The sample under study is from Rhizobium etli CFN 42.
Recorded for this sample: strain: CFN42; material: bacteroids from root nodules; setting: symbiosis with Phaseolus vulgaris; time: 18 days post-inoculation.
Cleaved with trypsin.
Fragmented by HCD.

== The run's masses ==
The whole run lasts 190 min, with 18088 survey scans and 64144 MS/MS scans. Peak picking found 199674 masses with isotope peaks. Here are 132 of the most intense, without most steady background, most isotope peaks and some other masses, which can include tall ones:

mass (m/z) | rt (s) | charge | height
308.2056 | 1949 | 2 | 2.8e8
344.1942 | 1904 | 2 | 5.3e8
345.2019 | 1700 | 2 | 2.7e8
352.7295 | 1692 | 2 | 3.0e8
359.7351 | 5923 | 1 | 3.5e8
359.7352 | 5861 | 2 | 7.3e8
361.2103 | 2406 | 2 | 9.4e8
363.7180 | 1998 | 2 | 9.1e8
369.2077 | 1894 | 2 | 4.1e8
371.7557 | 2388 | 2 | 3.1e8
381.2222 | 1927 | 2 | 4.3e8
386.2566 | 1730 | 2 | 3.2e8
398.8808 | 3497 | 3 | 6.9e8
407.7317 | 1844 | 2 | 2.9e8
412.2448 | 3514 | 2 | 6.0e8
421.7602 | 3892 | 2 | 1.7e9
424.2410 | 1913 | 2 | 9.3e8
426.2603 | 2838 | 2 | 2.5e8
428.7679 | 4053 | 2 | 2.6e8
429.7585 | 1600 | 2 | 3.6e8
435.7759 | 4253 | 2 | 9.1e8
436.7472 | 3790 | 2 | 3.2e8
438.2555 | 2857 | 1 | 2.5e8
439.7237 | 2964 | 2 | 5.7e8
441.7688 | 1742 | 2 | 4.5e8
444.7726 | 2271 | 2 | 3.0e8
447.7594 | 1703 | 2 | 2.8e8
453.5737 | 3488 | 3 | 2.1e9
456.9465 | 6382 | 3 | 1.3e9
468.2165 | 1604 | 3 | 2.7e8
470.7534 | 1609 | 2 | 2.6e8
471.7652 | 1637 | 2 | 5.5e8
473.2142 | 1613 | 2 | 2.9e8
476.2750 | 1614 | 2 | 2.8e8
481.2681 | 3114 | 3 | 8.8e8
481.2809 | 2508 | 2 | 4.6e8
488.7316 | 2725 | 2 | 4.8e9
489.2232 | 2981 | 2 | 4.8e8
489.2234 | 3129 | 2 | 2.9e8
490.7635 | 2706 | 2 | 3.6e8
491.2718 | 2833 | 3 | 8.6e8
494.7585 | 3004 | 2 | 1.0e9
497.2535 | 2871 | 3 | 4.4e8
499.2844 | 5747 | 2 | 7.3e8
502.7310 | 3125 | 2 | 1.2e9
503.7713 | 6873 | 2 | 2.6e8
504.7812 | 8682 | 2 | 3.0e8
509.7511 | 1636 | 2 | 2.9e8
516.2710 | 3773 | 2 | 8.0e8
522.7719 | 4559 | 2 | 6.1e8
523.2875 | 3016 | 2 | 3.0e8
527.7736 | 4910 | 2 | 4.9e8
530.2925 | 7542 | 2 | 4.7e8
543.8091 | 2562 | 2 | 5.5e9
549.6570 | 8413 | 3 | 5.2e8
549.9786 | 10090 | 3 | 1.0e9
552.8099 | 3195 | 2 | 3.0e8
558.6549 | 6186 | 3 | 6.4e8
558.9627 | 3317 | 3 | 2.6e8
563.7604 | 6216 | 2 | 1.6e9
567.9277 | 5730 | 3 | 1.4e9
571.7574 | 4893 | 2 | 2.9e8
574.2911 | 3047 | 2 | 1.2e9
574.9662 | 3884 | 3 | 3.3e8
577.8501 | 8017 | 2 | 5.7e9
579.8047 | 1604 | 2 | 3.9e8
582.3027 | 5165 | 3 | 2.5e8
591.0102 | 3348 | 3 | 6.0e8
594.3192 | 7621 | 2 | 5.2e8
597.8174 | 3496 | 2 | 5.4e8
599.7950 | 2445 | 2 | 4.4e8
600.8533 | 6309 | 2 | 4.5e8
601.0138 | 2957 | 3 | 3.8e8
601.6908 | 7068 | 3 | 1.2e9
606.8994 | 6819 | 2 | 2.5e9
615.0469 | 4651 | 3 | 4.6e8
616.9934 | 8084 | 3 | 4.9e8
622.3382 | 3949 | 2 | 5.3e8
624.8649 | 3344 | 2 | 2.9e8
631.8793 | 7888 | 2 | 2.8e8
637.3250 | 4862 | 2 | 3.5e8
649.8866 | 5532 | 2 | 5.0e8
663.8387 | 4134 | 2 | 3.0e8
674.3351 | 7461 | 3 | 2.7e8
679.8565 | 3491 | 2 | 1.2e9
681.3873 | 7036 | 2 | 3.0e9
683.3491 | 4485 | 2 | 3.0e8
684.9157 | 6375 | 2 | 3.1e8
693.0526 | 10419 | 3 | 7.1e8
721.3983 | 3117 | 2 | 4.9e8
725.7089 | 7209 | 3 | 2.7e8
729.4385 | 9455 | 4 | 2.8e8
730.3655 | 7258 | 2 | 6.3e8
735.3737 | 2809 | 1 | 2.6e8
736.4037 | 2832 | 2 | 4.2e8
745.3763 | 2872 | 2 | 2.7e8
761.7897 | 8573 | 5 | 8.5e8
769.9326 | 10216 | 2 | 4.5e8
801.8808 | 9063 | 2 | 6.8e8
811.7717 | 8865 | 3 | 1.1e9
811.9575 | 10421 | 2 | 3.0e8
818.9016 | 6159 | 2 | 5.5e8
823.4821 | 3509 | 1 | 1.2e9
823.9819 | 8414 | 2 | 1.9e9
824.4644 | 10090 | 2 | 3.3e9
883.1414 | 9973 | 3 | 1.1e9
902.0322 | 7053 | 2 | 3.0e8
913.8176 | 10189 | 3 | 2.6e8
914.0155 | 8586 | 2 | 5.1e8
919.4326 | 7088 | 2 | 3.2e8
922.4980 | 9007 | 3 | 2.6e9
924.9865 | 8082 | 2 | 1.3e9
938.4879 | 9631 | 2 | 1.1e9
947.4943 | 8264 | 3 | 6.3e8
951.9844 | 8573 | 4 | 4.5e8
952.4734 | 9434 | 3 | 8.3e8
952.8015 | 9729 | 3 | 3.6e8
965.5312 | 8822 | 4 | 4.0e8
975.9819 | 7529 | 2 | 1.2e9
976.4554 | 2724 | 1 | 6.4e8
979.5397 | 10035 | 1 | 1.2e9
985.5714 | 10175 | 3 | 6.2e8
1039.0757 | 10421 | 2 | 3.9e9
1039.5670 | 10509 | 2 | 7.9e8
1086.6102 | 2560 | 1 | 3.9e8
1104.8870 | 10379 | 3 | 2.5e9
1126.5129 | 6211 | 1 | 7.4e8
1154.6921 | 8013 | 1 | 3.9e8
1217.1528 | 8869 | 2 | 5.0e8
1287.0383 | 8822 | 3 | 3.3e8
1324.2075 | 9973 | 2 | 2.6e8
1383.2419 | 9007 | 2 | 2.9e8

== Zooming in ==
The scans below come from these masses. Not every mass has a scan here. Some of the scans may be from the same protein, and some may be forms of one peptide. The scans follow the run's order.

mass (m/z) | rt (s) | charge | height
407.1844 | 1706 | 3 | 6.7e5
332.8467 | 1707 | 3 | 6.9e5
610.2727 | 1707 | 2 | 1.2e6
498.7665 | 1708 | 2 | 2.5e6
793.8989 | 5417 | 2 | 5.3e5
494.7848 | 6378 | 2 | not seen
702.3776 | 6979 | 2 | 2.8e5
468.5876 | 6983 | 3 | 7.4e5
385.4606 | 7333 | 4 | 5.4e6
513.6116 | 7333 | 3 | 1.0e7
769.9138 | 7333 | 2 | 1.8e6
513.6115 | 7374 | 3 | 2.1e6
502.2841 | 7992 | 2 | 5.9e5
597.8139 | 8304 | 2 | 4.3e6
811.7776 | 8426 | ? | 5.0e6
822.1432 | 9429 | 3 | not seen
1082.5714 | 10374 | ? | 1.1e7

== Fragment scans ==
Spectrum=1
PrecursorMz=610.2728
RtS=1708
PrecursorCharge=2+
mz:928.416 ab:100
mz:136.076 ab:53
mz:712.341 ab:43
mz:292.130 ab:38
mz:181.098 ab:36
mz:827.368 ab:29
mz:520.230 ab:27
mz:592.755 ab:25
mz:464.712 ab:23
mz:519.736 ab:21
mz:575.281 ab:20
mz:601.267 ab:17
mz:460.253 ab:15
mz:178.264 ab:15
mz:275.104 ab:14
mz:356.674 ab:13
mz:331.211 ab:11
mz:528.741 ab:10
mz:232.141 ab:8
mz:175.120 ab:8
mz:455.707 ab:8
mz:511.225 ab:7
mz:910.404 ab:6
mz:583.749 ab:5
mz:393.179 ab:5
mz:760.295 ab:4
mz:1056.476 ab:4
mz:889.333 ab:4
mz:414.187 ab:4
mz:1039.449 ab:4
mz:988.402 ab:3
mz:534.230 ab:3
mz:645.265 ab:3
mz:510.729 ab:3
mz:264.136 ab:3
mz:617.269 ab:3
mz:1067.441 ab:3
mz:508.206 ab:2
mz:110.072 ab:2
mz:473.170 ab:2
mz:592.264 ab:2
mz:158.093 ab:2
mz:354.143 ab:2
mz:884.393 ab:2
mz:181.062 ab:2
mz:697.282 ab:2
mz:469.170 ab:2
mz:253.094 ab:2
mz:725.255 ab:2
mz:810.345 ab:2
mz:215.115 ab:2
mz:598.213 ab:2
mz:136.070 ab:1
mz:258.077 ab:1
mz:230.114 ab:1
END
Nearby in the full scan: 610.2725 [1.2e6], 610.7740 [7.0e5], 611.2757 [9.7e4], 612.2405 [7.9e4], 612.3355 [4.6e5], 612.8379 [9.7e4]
Peptide matches:
1) YQTDHDEVGR (prob. 0.99)
Ion assignments:
y8 928.416
imm. Y 136.076
y6 712.341
b2 292.130
y7 827.368
y9-NH3++ 520.230
y8++ 464.712
y9-H2O++ 519.736
y5 575.281
precursor-H2O++ 601.267
y4 460.253
b2-NH3 275.104
y6++ 356.674
y3 331.211
y9++ 528.741
y2 232.141
y1 175.120
y8-H2O++ 455.707
y8-H2O 910.404
b3 393.179
b6 760.295
y9 1056.476
b7 889.333
y7++ 414.187
y9-NH3 1039.449
b8 988.402
b5 645.265
a2 264.136
a5 617.269
b4 508.206
imm. H 110.072
y1-NH3 158.093
int(TDH) 354.143
int(TDHD) 469.170
int(DH) 253.094
y7-NH3 810.345
y2-NH3 215.115
int(QT) 230.114

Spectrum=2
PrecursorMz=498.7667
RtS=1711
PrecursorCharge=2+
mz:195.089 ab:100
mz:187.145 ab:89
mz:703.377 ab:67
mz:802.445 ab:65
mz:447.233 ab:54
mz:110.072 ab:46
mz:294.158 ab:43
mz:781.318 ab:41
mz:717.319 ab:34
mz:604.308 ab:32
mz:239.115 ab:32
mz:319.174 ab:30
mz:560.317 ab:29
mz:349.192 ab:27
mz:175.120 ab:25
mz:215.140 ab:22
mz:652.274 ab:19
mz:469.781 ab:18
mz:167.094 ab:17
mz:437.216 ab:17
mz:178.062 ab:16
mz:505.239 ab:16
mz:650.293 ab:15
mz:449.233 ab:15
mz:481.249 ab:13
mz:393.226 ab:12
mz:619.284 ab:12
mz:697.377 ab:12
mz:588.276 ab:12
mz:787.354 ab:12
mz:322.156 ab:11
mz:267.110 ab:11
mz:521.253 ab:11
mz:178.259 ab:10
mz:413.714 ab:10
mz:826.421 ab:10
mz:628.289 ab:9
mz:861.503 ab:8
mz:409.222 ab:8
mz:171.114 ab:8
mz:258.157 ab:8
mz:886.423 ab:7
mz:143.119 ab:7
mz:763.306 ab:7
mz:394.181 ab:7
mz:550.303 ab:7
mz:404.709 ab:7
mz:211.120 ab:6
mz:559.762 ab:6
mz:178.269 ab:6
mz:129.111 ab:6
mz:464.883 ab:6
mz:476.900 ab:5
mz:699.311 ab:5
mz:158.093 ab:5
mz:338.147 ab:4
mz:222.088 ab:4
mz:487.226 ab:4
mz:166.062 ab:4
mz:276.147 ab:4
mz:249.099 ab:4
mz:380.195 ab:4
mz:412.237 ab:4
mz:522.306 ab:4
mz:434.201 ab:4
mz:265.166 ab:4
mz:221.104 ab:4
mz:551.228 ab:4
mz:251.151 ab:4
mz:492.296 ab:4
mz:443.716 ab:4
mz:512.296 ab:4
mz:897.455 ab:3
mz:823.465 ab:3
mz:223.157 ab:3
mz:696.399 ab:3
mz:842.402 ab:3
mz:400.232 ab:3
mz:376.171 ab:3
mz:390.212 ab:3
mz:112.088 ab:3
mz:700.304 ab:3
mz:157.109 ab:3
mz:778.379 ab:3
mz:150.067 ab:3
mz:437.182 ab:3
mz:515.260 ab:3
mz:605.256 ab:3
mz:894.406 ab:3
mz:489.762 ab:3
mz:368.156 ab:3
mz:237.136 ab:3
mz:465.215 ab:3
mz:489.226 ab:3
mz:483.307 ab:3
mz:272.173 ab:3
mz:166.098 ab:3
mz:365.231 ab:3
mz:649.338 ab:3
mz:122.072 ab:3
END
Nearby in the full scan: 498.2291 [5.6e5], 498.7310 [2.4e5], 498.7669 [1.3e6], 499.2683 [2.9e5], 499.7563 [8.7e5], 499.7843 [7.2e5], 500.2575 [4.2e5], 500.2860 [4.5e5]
Peptide matches:
1) VAEHIGASGR (prob. 0.99)
Ion assignments:
y5 447.233
imm. H 110.072
y3 319.174
y6 560.317
y7++ 349.192
y1 175.120
b4 437.216
y9++ 449.233
y7 697.377
y8++ 413.714
y8 826.421
a4 409.222
b2 171.114
a2 143.119
b5 550.303
y8-H2O++ 404.709
y1-NH3 158.093
int(AEH) 338.147
int(EHI) 380.195
a5 522.306
y9 897.455
y4 390.212
imm. R-NH3 112.088
y1-H2O 157.109
precursor-H2O++ 489.762

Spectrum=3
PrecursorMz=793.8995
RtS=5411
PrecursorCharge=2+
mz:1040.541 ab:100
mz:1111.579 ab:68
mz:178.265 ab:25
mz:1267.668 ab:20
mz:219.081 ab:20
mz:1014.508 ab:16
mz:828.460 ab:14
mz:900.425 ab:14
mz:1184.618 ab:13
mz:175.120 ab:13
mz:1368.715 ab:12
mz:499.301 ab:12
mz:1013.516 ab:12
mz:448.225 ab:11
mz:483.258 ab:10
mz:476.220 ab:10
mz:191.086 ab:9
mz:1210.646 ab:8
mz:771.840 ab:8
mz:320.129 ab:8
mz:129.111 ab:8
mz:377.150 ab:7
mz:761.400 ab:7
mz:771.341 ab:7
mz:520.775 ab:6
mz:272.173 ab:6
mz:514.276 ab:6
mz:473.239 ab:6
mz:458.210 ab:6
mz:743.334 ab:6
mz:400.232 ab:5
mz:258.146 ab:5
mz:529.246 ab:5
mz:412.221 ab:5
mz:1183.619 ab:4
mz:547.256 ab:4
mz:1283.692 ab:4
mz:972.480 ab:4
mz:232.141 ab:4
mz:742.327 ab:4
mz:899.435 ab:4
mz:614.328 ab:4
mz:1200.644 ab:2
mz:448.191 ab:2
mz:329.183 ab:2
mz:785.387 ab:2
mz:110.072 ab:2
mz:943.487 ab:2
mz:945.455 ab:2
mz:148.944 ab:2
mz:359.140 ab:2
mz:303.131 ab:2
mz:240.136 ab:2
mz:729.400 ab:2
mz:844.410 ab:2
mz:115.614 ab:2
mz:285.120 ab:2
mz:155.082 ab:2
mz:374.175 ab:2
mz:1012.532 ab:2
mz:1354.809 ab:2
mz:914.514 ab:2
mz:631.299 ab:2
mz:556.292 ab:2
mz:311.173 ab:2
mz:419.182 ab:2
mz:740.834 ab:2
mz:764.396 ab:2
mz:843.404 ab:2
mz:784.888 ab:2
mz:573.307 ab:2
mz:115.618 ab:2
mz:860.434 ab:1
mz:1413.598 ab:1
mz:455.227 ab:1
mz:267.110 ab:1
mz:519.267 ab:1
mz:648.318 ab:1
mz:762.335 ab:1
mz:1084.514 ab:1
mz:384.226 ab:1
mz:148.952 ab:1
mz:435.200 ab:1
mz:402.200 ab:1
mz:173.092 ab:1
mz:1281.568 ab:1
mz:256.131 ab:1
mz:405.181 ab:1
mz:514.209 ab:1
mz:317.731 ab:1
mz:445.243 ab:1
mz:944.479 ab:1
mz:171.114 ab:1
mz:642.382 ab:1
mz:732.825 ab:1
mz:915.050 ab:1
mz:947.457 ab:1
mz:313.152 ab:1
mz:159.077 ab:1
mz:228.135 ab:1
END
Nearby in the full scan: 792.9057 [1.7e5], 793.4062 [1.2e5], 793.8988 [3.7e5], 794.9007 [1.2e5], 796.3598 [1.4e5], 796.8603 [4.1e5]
Peptide matches:
1) M(+15.99)ATGVAPDTLDVQPR (prob. 0.99)
Ion assignments:
y9 1040.541
y10 1111.579
y12 1267.668
b2 219.081
y7 828.460
y1 175.120
y13 1368.715
y4 499.301
a5 448.225
b6-CH4SO 483.258
b5 476.220
a2 191.086
y11 1210.646
b3 320.129
b4 377.150
y9++ 520.775
y2 272.173
b5-H2O 458.210
y3 400.232
int(TGV) 258.146
b6-H2O 529.246
b5-CH4SO 412.221
b6 547.256
y5 614.328
int(ATGV) 329.183
precursor-NH3++ 785.387
y8 943.487
b4-H2O 359.140
int(TGV-H2O) 240.136
b2-CH4SO 155.082
y10++ 556.292
precursor-H2O++ 784.888
int(AT) 173.092
b3-CH4SO 256.131
int(VA) 171.114
b4-CH4SO 313.152
int(TG) 159.077
int(VQ) 228.135

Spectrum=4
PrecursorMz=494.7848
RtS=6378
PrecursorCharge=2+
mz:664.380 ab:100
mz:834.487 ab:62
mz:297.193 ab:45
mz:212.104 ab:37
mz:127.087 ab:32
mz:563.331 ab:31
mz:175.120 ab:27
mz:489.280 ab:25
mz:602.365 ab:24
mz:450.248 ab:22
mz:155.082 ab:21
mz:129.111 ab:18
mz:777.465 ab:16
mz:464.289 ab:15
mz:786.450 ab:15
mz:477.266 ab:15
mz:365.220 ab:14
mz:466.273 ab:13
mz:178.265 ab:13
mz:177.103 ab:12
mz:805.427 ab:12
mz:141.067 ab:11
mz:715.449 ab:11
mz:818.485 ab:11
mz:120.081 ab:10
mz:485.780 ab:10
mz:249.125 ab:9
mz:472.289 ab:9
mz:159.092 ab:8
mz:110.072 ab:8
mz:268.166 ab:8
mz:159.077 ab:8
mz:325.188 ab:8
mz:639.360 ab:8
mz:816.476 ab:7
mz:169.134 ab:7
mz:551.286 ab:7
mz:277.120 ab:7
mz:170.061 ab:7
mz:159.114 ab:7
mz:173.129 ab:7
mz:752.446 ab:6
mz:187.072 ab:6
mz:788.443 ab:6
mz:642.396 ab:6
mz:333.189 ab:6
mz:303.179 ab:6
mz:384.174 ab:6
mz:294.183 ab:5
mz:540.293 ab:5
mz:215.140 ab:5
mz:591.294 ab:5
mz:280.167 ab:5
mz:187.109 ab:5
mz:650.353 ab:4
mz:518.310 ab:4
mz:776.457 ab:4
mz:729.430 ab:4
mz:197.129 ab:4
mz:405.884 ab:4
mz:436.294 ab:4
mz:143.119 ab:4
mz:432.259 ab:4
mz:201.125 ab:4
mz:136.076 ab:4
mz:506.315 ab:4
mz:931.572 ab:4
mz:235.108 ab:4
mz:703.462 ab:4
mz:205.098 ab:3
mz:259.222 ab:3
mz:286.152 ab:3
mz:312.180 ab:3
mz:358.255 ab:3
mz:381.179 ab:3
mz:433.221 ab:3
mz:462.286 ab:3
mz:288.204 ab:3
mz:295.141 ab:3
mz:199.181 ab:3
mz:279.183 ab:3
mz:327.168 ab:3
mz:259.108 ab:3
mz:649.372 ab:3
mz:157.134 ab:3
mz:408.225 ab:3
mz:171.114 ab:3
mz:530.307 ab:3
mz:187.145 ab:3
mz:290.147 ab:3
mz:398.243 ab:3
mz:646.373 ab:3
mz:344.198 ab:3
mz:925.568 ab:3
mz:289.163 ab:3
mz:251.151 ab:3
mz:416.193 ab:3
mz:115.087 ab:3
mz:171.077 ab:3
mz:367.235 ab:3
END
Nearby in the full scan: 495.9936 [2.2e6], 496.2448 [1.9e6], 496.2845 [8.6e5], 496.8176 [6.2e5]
Peptide matches:
1) GPGLTLFQR (prob. 0.99)
Ion assignments:
y5 664.380
y7 834.487
a4 297.193
b3 212.104
a2 127.087
y4 563.331
y1 175.120
y3 450.248
b2 155.082
y6 777.465
y8++ 466.273
imm. F 120.081
precursor-H2O++ 485.780
int(PGL) 268.166
b4 325.188
y7-H2O 816.476
y2 303.179
int(LT) 215.140
int(LT-H2O) 197.129
int(GL-CO) 143.119
y2-NH3 286.152
y3-NH3 433.221
b5-H2O 408.225
int(GL) 171.114
int(LT-CO) 187.145
y5-H2O 646.373

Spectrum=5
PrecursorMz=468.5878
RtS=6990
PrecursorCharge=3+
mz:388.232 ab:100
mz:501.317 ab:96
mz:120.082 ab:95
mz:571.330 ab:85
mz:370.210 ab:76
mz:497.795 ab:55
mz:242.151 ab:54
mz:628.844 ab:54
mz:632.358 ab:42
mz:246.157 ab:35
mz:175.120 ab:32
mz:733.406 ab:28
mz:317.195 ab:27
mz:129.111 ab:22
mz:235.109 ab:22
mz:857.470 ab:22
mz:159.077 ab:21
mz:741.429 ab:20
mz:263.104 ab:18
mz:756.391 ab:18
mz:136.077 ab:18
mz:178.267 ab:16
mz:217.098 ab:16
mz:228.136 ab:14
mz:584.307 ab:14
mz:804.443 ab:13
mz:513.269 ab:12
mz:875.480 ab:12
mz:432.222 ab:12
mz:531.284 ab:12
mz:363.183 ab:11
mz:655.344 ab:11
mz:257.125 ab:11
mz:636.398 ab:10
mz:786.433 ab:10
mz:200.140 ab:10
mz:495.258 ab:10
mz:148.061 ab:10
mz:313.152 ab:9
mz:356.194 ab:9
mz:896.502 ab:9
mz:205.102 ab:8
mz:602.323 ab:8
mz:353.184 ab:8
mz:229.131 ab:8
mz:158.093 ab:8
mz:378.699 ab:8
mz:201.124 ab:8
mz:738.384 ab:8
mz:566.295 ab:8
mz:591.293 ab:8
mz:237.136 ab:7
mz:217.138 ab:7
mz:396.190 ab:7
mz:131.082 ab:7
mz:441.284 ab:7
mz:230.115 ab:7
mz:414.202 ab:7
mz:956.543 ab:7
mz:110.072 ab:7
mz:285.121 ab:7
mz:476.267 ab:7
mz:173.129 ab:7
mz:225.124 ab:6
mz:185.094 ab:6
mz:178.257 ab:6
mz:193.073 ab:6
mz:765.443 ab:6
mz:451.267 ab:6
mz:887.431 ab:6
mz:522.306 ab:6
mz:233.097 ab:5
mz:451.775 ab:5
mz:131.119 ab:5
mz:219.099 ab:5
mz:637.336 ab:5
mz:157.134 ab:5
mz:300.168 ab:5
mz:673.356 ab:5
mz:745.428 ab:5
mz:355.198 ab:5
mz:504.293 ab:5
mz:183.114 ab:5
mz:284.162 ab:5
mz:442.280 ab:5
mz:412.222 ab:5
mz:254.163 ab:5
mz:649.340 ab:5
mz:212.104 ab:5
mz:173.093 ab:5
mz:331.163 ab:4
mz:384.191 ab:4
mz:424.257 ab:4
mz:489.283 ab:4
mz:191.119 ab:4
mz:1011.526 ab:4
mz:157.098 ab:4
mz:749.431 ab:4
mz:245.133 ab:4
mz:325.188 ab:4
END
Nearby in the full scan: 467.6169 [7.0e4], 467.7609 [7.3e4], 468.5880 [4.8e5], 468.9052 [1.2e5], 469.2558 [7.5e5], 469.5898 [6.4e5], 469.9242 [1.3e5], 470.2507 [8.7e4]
Peptide matches:
1) FDFPRPLVGEAR (prob. 0.99)
Ion assignments:
imm. F 120.082
y10++ 571.330
y9++ 497.795
y11++ 628.844
y2 246.157
y1 175.120
a2 235.109
y7 741.429
b2 263.104
y4 432.222
y2-NH3 229.131
y1-NH3 158.093
y9-NH3++ 489.283
Apparently also in the isolation window: TGATTVAATMIAAAR, charge 3, m/z 469.26; its peaks: b2 159.077, b3 230.115, y3 317.195, b4 331.163, y4 388.232, y5 501.317, b6 531.284, y6 632.358, b8 673.356, y7 733.406, y8 804.443, y9 875.480

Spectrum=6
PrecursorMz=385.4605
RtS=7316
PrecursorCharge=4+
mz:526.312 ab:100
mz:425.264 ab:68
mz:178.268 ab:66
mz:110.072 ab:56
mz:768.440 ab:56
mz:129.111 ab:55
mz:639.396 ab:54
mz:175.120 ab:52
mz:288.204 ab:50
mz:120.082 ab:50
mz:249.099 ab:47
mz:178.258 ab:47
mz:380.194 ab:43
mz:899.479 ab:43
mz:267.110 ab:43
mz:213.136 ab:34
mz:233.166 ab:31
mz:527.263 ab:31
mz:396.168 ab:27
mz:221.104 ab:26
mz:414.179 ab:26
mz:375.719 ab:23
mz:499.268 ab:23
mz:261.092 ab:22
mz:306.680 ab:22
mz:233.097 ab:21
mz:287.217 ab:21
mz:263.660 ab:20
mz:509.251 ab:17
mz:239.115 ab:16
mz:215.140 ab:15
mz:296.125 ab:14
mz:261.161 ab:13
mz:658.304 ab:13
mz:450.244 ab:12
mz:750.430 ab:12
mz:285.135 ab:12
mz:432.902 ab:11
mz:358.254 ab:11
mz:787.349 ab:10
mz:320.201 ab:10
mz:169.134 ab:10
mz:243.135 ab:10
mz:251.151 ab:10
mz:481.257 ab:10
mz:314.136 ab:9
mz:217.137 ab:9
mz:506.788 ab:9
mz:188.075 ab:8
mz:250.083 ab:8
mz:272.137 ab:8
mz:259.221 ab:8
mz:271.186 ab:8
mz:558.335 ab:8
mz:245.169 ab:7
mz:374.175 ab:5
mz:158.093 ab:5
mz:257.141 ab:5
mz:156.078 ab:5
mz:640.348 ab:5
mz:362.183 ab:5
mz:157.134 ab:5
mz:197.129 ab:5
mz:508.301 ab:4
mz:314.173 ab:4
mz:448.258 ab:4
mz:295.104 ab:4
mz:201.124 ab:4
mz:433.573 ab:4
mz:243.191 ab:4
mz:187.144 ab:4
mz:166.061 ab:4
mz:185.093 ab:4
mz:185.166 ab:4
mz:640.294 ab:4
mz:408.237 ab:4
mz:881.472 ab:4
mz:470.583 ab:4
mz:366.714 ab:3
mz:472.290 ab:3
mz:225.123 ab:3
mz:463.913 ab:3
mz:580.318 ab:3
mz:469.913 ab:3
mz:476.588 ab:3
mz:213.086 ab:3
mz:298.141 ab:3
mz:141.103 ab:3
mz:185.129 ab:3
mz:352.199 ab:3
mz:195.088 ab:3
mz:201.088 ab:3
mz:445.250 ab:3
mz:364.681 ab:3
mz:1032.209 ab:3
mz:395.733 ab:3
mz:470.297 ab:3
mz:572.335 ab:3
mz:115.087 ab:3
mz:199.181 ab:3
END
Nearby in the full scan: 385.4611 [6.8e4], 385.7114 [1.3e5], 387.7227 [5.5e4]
Peptide matches:
1) LEHFIMELTHLR (prob. 0.99)
Ion assignments:
y4 526.312
y3 425.264
imm. H 110.072
y6 768.440
y5 639.396
y1 175.120
y2 288.204
imm. F 120.082
int(EH-H2O) 249.099
b3 380.194
y7 899.479
int(EH) 267.110
y3++ 213.136
int(FI-CO) 233.166
b4 527.263
int(EHF-H2O) 396.168
int(TH-H2O) 221.104
int(EHF) 414.179
y6-H2O++ 375.719
a4 499.268
int(ME) 261.092
int(ME-CO) 233.097
y4++ 263.660
b4-H2O 509.251
int(TH) 239.115
a2 215.140
int(FI) 261.161
y7++ 450.244
y6-H2O 750.430
int(HF) 285.135
y10+++ 432.902
y5++ 320.201
b2 243.135
int(HL) 251.151
y8++ 506.788
int(IME) 374.175
y1-NH3 158.093
int(HF-CO) 257.141
b5 640.348
b3-H2O 362.183
y4-H2O 508.301
y3-NH3 408.237
y7-H2O 881.472
b2-H2O 225.123
y9++ 580.318
a3 352.199

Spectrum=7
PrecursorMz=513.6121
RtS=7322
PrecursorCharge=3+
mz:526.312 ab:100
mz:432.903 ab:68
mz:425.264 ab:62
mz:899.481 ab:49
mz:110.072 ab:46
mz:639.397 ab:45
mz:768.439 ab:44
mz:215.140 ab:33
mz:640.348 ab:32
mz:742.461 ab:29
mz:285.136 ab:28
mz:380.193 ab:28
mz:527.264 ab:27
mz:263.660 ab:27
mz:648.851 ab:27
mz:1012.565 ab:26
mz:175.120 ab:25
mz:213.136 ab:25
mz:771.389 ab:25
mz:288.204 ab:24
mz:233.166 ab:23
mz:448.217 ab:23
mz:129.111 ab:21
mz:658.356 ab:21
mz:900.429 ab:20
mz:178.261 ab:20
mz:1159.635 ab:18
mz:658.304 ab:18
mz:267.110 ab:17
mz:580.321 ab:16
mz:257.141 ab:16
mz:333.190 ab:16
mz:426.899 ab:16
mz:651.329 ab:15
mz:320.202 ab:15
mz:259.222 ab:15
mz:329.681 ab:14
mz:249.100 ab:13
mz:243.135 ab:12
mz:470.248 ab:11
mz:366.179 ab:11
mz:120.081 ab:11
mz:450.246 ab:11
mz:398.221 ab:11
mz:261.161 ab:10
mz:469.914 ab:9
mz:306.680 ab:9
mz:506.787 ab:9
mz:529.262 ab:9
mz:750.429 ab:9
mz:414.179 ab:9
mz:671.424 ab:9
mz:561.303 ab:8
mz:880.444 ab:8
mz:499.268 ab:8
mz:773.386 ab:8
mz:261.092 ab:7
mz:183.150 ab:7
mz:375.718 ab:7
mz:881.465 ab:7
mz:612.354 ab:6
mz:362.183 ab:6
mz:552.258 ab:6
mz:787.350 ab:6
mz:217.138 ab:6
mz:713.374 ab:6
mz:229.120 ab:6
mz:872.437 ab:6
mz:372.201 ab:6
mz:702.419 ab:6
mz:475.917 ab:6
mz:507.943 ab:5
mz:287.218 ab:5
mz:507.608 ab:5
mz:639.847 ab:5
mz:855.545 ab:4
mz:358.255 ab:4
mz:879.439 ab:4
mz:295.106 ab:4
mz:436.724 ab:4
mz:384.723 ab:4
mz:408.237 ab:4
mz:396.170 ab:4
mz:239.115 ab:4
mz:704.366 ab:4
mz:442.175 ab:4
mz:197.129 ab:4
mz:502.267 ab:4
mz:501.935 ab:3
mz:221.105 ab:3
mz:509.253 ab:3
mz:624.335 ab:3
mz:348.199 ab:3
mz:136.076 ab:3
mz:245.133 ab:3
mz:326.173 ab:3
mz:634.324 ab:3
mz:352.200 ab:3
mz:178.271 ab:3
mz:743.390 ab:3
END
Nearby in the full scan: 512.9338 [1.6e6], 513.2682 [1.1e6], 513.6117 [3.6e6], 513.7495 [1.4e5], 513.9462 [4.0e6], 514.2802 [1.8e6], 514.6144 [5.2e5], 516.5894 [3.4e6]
The same neutral mass as scan 6, in a different charge state and at about the same time. Recurring here: that scan's y5, y5++, y6, y7, y7++, y8++, y9++ and y10+++.
Peptide matches:
1) LEHFIMELTHLR (prob. 0.99)
Ion assignments:
y4 526.312
y10+++ 432.903
y3 425.264
y7 899.481
imm. H 110.072
y5 639.397
y6 768.439
a2 215.140
b5 640.348
int(HF) 285.136
b3 380.193
b4 527.264
y4++ 263.660
y10++ 648.851
y8 1012.565
y1 175.120
y3++ 213.136
b6 771.389
y2 288.204
int(FI-CO) 233.166
b7 900.429
y9 1159.635
y9++ 580.321
int(HF-CO) 257.141
y5++ 320.202
b2 243.135
imm. F 120.081
y7++ 450.246
int(HFI) 398.221
int(FI) 261.161
y8++ 506.787
int(HFIM) 529.262
y6-H2O 750.429
int(EHF) 414.179
a4 499.268
int(ME) 261.092
y6-H2O++ 375.718
y7-H2O 881.465
a5 612.354
b3-H2O 362.183
int(IM-CO) 217.138
y11++ 713.374
a7 872.437
y11+++ 475.917
precursor-H2O+++ iso1 507.943
precursor-H2O+++ 507.608
y10-H2O++ 639.847
y6++ 384.723
y3-NH3 408.237
int(EHF-H2O) 396.170
int(TH) 239.115
y11-H2O++ 704.366
int(TH-H2O) 221.105
b4-H2O 509.253
int(IM) 245.133
a3 352.200
a6 743.390
Apparently also in the isolation window: EHVWVIDPIDGTR, charge 3, m/z 512.93; its peaks: b2 267.110, y3 333.190, b3 366.179, y4 448.217, b4 552.258, y5 561.303, b5 651.329, y6 658.356, y7 773.386, b7 879.439

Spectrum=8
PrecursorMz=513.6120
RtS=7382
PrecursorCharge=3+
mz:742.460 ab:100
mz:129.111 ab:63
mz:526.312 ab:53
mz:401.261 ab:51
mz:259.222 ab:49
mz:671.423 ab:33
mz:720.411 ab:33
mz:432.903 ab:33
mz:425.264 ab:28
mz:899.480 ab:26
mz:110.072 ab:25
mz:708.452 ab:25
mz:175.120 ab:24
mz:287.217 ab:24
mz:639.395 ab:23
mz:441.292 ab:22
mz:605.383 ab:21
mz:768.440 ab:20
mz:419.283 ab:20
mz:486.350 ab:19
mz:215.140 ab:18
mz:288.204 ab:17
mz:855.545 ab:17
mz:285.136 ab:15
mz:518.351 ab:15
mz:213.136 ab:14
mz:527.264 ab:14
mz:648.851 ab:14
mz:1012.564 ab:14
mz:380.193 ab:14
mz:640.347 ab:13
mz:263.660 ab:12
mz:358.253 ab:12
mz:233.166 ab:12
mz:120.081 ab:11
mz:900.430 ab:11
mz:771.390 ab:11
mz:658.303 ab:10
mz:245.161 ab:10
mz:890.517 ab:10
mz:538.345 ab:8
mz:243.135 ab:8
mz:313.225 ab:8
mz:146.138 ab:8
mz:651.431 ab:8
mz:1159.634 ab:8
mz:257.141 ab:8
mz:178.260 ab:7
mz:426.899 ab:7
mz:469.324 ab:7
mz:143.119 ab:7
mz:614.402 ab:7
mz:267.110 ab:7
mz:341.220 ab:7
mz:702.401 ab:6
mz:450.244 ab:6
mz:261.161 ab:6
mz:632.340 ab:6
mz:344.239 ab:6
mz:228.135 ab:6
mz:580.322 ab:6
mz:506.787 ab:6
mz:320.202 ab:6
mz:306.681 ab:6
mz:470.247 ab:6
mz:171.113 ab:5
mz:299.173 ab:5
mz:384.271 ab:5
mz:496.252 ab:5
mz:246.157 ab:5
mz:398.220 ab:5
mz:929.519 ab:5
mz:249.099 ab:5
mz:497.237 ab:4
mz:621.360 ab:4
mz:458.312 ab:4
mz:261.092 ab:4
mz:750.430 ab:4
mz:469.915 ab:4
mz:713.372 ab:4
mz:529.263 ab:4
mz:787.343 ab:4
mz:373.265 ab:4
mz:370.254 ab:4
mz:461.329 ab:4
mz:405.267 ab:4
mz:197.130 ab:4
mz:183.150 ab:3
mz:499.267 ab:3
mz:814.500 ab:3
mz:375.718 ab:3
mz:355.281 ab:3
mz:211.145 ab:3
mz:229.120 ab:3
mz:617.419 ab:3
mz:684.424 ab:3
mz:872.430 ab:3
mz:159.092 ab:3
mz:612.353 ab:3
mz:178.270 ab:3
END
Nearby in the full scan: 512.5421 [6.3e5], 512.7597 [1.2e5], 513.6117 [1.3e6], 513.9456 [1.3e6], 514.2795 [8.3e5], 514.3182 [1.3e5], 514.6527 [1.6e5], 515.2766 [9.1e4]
Same precursor as scan 7. The peaks in common include that scan's y7++, y8, y8++, y9, y9++, y10++, y10+++ and y11++.
Peptide matches:
1) LEHFIMELTHLR (prob. 0.99)
Ion assignments:
y4 526.312
y10+++ 432.903
y3 425.264
y7 899.480
imm. H 110.072
y1 175.120
y5 639.395
y6 768.440
a2 215.140
y2 288.204
y3++ 213.136
b4 527.264
y10++ 648.851
y8 1012.564
b3 380.193
b5 640.347
y4++ 263.660
imm. F 120.081
b7 900.430
b6 771.390
b2 243.135
y9 1159.634
y7++ 450.244
y9++ 580.322
y8++ 506.787
y5++ 320.202
int(HFI) 398.220
y6-H2O 750.430
y11++ 713.372
int(HFIM) 529.263
a4 499.267
y6-H2O++ 375.718
a5 612.353

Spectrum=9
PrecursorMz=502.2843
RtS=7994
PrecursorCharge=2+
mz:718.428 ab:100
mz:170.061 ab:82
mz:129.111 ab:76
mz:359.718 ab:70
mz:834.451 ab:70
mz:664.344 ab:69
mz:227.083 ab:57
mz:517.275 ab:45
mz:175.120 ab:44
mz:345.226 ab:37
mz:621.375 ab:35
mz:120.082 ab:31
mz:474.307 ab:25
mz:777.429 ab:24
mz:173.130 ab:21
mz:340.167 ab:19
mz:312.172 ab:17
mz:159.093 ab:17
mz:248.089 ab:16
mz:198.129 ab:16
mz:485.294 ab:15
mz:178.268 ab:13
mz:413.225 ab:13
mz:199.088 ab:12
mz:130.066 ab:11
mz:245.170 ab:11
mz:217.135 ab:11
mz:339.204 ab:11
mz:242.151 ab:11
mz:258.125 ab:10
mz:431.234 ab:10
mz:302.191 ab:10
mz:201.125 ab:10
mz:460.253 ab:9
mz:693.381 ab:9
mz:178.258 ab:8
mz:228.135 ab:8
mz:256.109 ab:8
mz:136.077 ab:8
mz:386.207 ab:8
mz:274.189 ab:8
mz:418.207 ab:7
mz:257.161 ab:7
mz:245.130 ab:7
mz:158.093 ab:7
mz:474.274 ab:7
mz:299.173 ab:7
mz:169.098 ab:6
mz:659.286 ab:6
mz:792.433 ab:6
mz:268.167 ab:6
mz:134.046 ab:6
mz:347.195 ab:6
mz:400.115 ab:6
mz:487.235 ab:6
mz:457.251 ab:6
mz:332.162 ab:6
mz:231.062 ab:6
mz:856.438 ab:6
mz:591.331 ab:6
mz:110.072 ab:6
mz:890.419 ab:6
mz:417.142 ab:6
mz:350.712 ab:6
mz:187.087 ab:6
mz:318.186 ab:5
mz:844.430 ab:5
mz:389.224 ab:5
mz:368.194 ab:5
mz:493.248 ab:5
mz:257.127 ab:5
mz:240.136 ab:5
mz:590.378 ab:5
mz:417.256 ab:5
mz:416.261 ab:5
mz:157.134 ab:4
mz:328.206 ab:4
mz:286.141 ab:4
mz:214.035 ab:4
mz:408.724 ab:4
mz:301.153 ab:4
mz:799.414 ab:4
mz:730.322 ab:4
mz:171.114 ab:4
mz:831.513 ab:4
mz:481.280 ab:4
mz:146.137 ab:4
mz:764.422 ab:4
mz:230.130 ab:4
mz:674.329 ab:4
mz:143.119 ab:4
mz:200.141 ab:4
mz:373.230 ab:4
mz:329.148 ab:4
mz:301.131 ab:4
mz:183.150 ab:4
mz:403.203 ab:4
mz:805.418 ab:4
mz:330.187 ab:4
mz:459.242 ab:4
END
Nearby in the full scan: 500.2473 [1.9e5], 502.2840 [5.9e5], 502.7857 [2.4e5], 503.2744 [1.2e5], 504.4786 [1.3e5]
Peptide matches:
1) GDLPFSLVR (prob. 0.99)
Ion assignments:
y6 718.428
y6++ 359.718
y1 175.120
y5 621.375
imm. F 120.082
y4 474.307
y2 274.189
y2-NH3 257.161
y1-NH3 158.093
int(PFS) 332.162
y6-H2O++ 350.712
y7++ 416.261
b3 286.141
y7 831.513

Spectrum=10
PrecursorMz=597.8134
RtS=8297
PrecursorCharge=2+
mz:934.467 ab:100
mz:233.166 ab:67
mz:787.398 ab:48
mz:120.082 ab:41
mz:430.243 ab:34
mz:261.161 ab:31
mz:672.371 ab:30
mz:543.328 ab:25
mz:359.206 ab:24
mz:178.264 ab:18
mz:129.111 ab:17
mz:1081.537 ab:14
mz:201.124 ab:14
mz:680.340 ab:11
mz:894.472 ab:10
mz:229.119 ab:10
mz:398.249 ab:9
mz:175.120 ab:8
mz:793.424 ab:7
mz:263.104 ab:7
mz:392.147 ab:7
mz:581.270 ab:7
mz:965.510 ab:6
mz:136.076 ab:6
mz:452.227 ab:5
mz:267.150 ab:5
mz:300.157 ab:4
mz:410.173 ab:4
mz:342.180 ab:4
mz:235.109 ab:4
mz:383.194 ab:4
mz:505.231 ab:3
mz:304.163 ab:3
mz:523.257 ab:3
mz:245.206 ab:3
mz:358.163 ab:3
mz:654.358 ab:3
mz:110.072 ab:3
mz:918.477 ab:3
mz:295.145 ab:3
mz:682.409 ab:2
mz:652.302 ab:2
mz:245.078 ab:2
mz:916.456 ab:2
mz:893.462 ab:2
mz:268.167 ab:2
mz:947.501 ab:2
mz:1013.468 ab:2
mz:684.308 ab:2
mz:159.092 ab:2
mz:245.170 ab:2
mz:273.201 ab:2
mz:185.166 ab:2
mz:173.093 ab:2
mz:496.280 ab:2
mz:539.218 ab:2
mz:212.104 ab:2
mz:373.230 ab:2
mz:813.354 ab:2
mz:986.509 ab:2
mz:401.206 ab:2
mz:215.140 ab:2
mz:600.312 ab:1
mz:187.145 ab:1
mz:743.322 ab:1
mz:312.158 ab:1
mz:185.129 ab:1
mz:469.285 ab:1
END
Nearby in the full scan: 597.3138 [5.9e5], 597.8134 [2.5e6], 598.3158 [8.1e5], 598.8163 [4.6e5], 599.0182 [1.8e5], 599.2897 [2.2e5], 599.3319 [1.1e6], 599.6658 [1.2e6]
Peptide matches:
1) LFFDEIAPSR (prob. 0.99)
Ion assignments:
y8 934.467
a2 233.166
y7 787.398
imm. F 120.082
y4 430.243
b2 261.161
y6 672.371
y5 543.328
y3 359.206
y9 1081.537
y1 175.120
int(FD) 263.104
int(FDE) 392.147
int(FF-CO) 267.150
int(FFD) 410.173
y3-NH3 342.180
int(FD-CO) 235.109
int(FDEI) 505.231
b4 523.257
int(DEI) 358.163
y6-H2O 654.358
int(FF) 295.145
b5 652.302
int(DE) 245.078
y8-H2O 916.456
int(FFDE) 539.218
int(IA) 185.129
Apparently also in the isolation window: DLATLVEGGYR, charge 2, m/z 597.31; its peaks: b2 229.119, b3 300.157, b4 401.206, y4 452.227, y5 581.270, y6 680.340, y7 793.424, y8 894.472, y9 965.510

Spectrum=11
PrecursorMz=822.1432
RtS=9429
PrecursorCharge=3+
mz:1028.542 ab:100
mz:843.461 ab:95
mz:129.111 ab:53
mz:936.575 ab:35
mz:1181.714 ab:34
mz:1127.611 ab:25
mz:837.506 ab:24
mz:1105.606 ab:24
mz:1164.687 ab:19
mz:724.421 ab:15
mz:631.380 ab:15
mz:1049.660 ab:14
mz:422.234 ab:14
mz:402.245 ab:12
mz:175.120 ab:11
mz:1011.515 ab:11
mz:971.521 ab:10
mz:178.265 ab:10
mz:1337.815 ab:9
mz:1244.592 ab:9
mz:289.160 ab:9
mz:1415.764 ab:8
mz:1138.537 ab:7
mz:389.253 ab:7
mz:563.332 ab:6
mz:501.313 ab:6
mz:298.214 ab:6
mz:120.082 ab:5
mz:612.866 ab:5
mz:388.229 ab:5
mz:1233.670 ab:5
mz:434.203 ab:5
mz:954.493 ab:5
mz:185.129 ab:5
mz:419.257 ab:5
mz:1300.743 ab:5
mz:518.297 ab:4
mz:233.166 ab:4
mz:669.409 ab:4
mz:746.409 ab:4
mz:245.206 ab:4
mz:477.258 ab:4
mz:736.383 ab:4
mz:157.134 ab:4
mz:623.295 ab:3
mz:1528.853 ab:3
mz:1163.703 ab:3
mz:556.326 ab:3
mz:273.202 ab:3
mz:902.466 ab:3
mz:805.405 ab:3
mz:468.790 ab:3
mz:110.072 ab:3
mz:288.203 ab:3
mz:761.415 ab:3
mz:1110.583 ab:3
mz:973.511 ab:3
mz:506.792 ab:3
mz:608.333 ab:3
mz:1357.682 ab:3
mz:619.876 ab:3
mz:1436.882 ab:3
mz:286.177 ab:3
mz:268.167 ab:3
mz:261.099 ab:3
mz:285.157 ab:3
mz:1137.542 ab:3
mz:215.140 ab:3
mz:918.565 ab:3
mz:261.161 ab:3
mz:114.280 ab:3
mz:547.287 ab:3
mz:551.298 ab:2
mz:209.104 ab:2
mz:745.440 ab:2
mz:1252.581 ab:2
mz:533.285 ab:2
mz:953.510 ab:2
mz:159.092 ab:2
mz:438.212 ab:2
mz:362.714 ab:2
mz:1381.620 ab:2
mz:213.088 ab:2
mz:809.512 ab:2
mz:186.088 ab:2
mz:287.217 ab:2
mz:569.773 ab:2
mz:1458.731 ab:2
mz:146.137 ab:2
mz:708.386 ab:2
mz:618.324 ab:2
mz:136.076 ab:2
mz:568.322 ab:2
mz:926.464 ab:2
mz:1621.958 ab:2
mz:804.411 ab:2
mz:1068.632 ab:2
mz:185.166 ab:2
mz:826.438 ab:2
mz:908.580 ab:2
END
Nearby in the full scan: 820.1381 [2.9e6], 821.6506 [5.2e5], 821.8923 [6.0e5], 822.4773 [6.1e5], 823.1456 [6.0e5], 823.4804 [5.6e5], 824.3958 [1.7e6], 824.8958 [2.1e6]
Peptide matches: not identified

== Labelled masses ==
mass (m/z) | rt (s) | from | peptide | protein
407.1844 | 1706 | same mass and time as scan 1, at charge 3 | YQTDHDEVGR | Oxidoreductase protein (Q2K9G1)
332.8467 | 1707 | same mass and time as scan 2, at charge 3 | VAEHIGASGR | Oxidoreductase protein (Q2K9G1)
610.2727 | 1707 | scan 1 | YQTDHDEVGR | Oxidoreductase protein (Q2K9G1)
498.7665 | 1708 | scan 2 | VAEHIGASGR | Oxidoreductase protein (Q2K9G1)
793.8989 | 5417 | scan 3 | M(+15.99)ATGVAPDTLDVQPR | tsaD
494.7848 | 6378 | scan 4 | GPGLTLFQR | Cellulose synthase (Glycosyltransferase) protein (Q2K103)
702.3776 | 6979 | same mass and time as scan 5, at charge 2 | FDFPRPLVGEAR | tsaD
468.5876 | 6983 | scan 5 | FDFPRPLVGEAR | tsaD
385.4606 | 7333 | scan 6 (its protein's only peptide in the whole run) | LEHFIMELTHLR | atpC (rests on one peptide)
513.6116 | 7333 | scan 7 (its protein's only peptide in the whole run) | LEHFIMELTHLR | atpC (rests on one peptide)
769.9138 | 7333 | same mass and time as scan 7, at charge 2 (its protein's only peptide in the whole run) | LEHFIMELTHLR | atpC (rests on one peptide)
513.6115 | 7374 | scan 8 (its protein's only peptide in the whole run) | LEHFIMELTHLR | atpC (rests on one peptide)
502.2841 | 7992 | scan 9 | GDLPFSLVR | Oxidoreductase protein (Q2K9G1)
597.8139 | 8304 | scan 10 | LFFDEIAPSR | Cellulose synthase (Glycosyltransferase) protein (Q2K103)
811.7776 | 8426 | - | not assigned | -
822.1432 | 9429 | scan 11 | not assigned | -
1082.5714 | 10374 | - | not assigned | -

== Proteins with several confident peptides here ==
- Scans 1, 2 and 9: 3 peptides of Oxidoreductase protein (RHE_CH01730, Q2K9G1). These scans cover residues 152-161, 377-385 and 487-496 of its 698 residues.
- Scans 3 and 5: 2 peptides of tRNA N6-adenosine threonylcarbamoyltransferase (tsaD, Q2K3D7). These scans cover residues 202-213 and 329-343 of its 365 residues.
- Scans 4 and 10: 2 peptides of Cellulose synthase (Glycosyltransferase) protein (RHE_PE00363, Q2K103). These scans cover residues 201-210 and 301-309 of its 609 residues.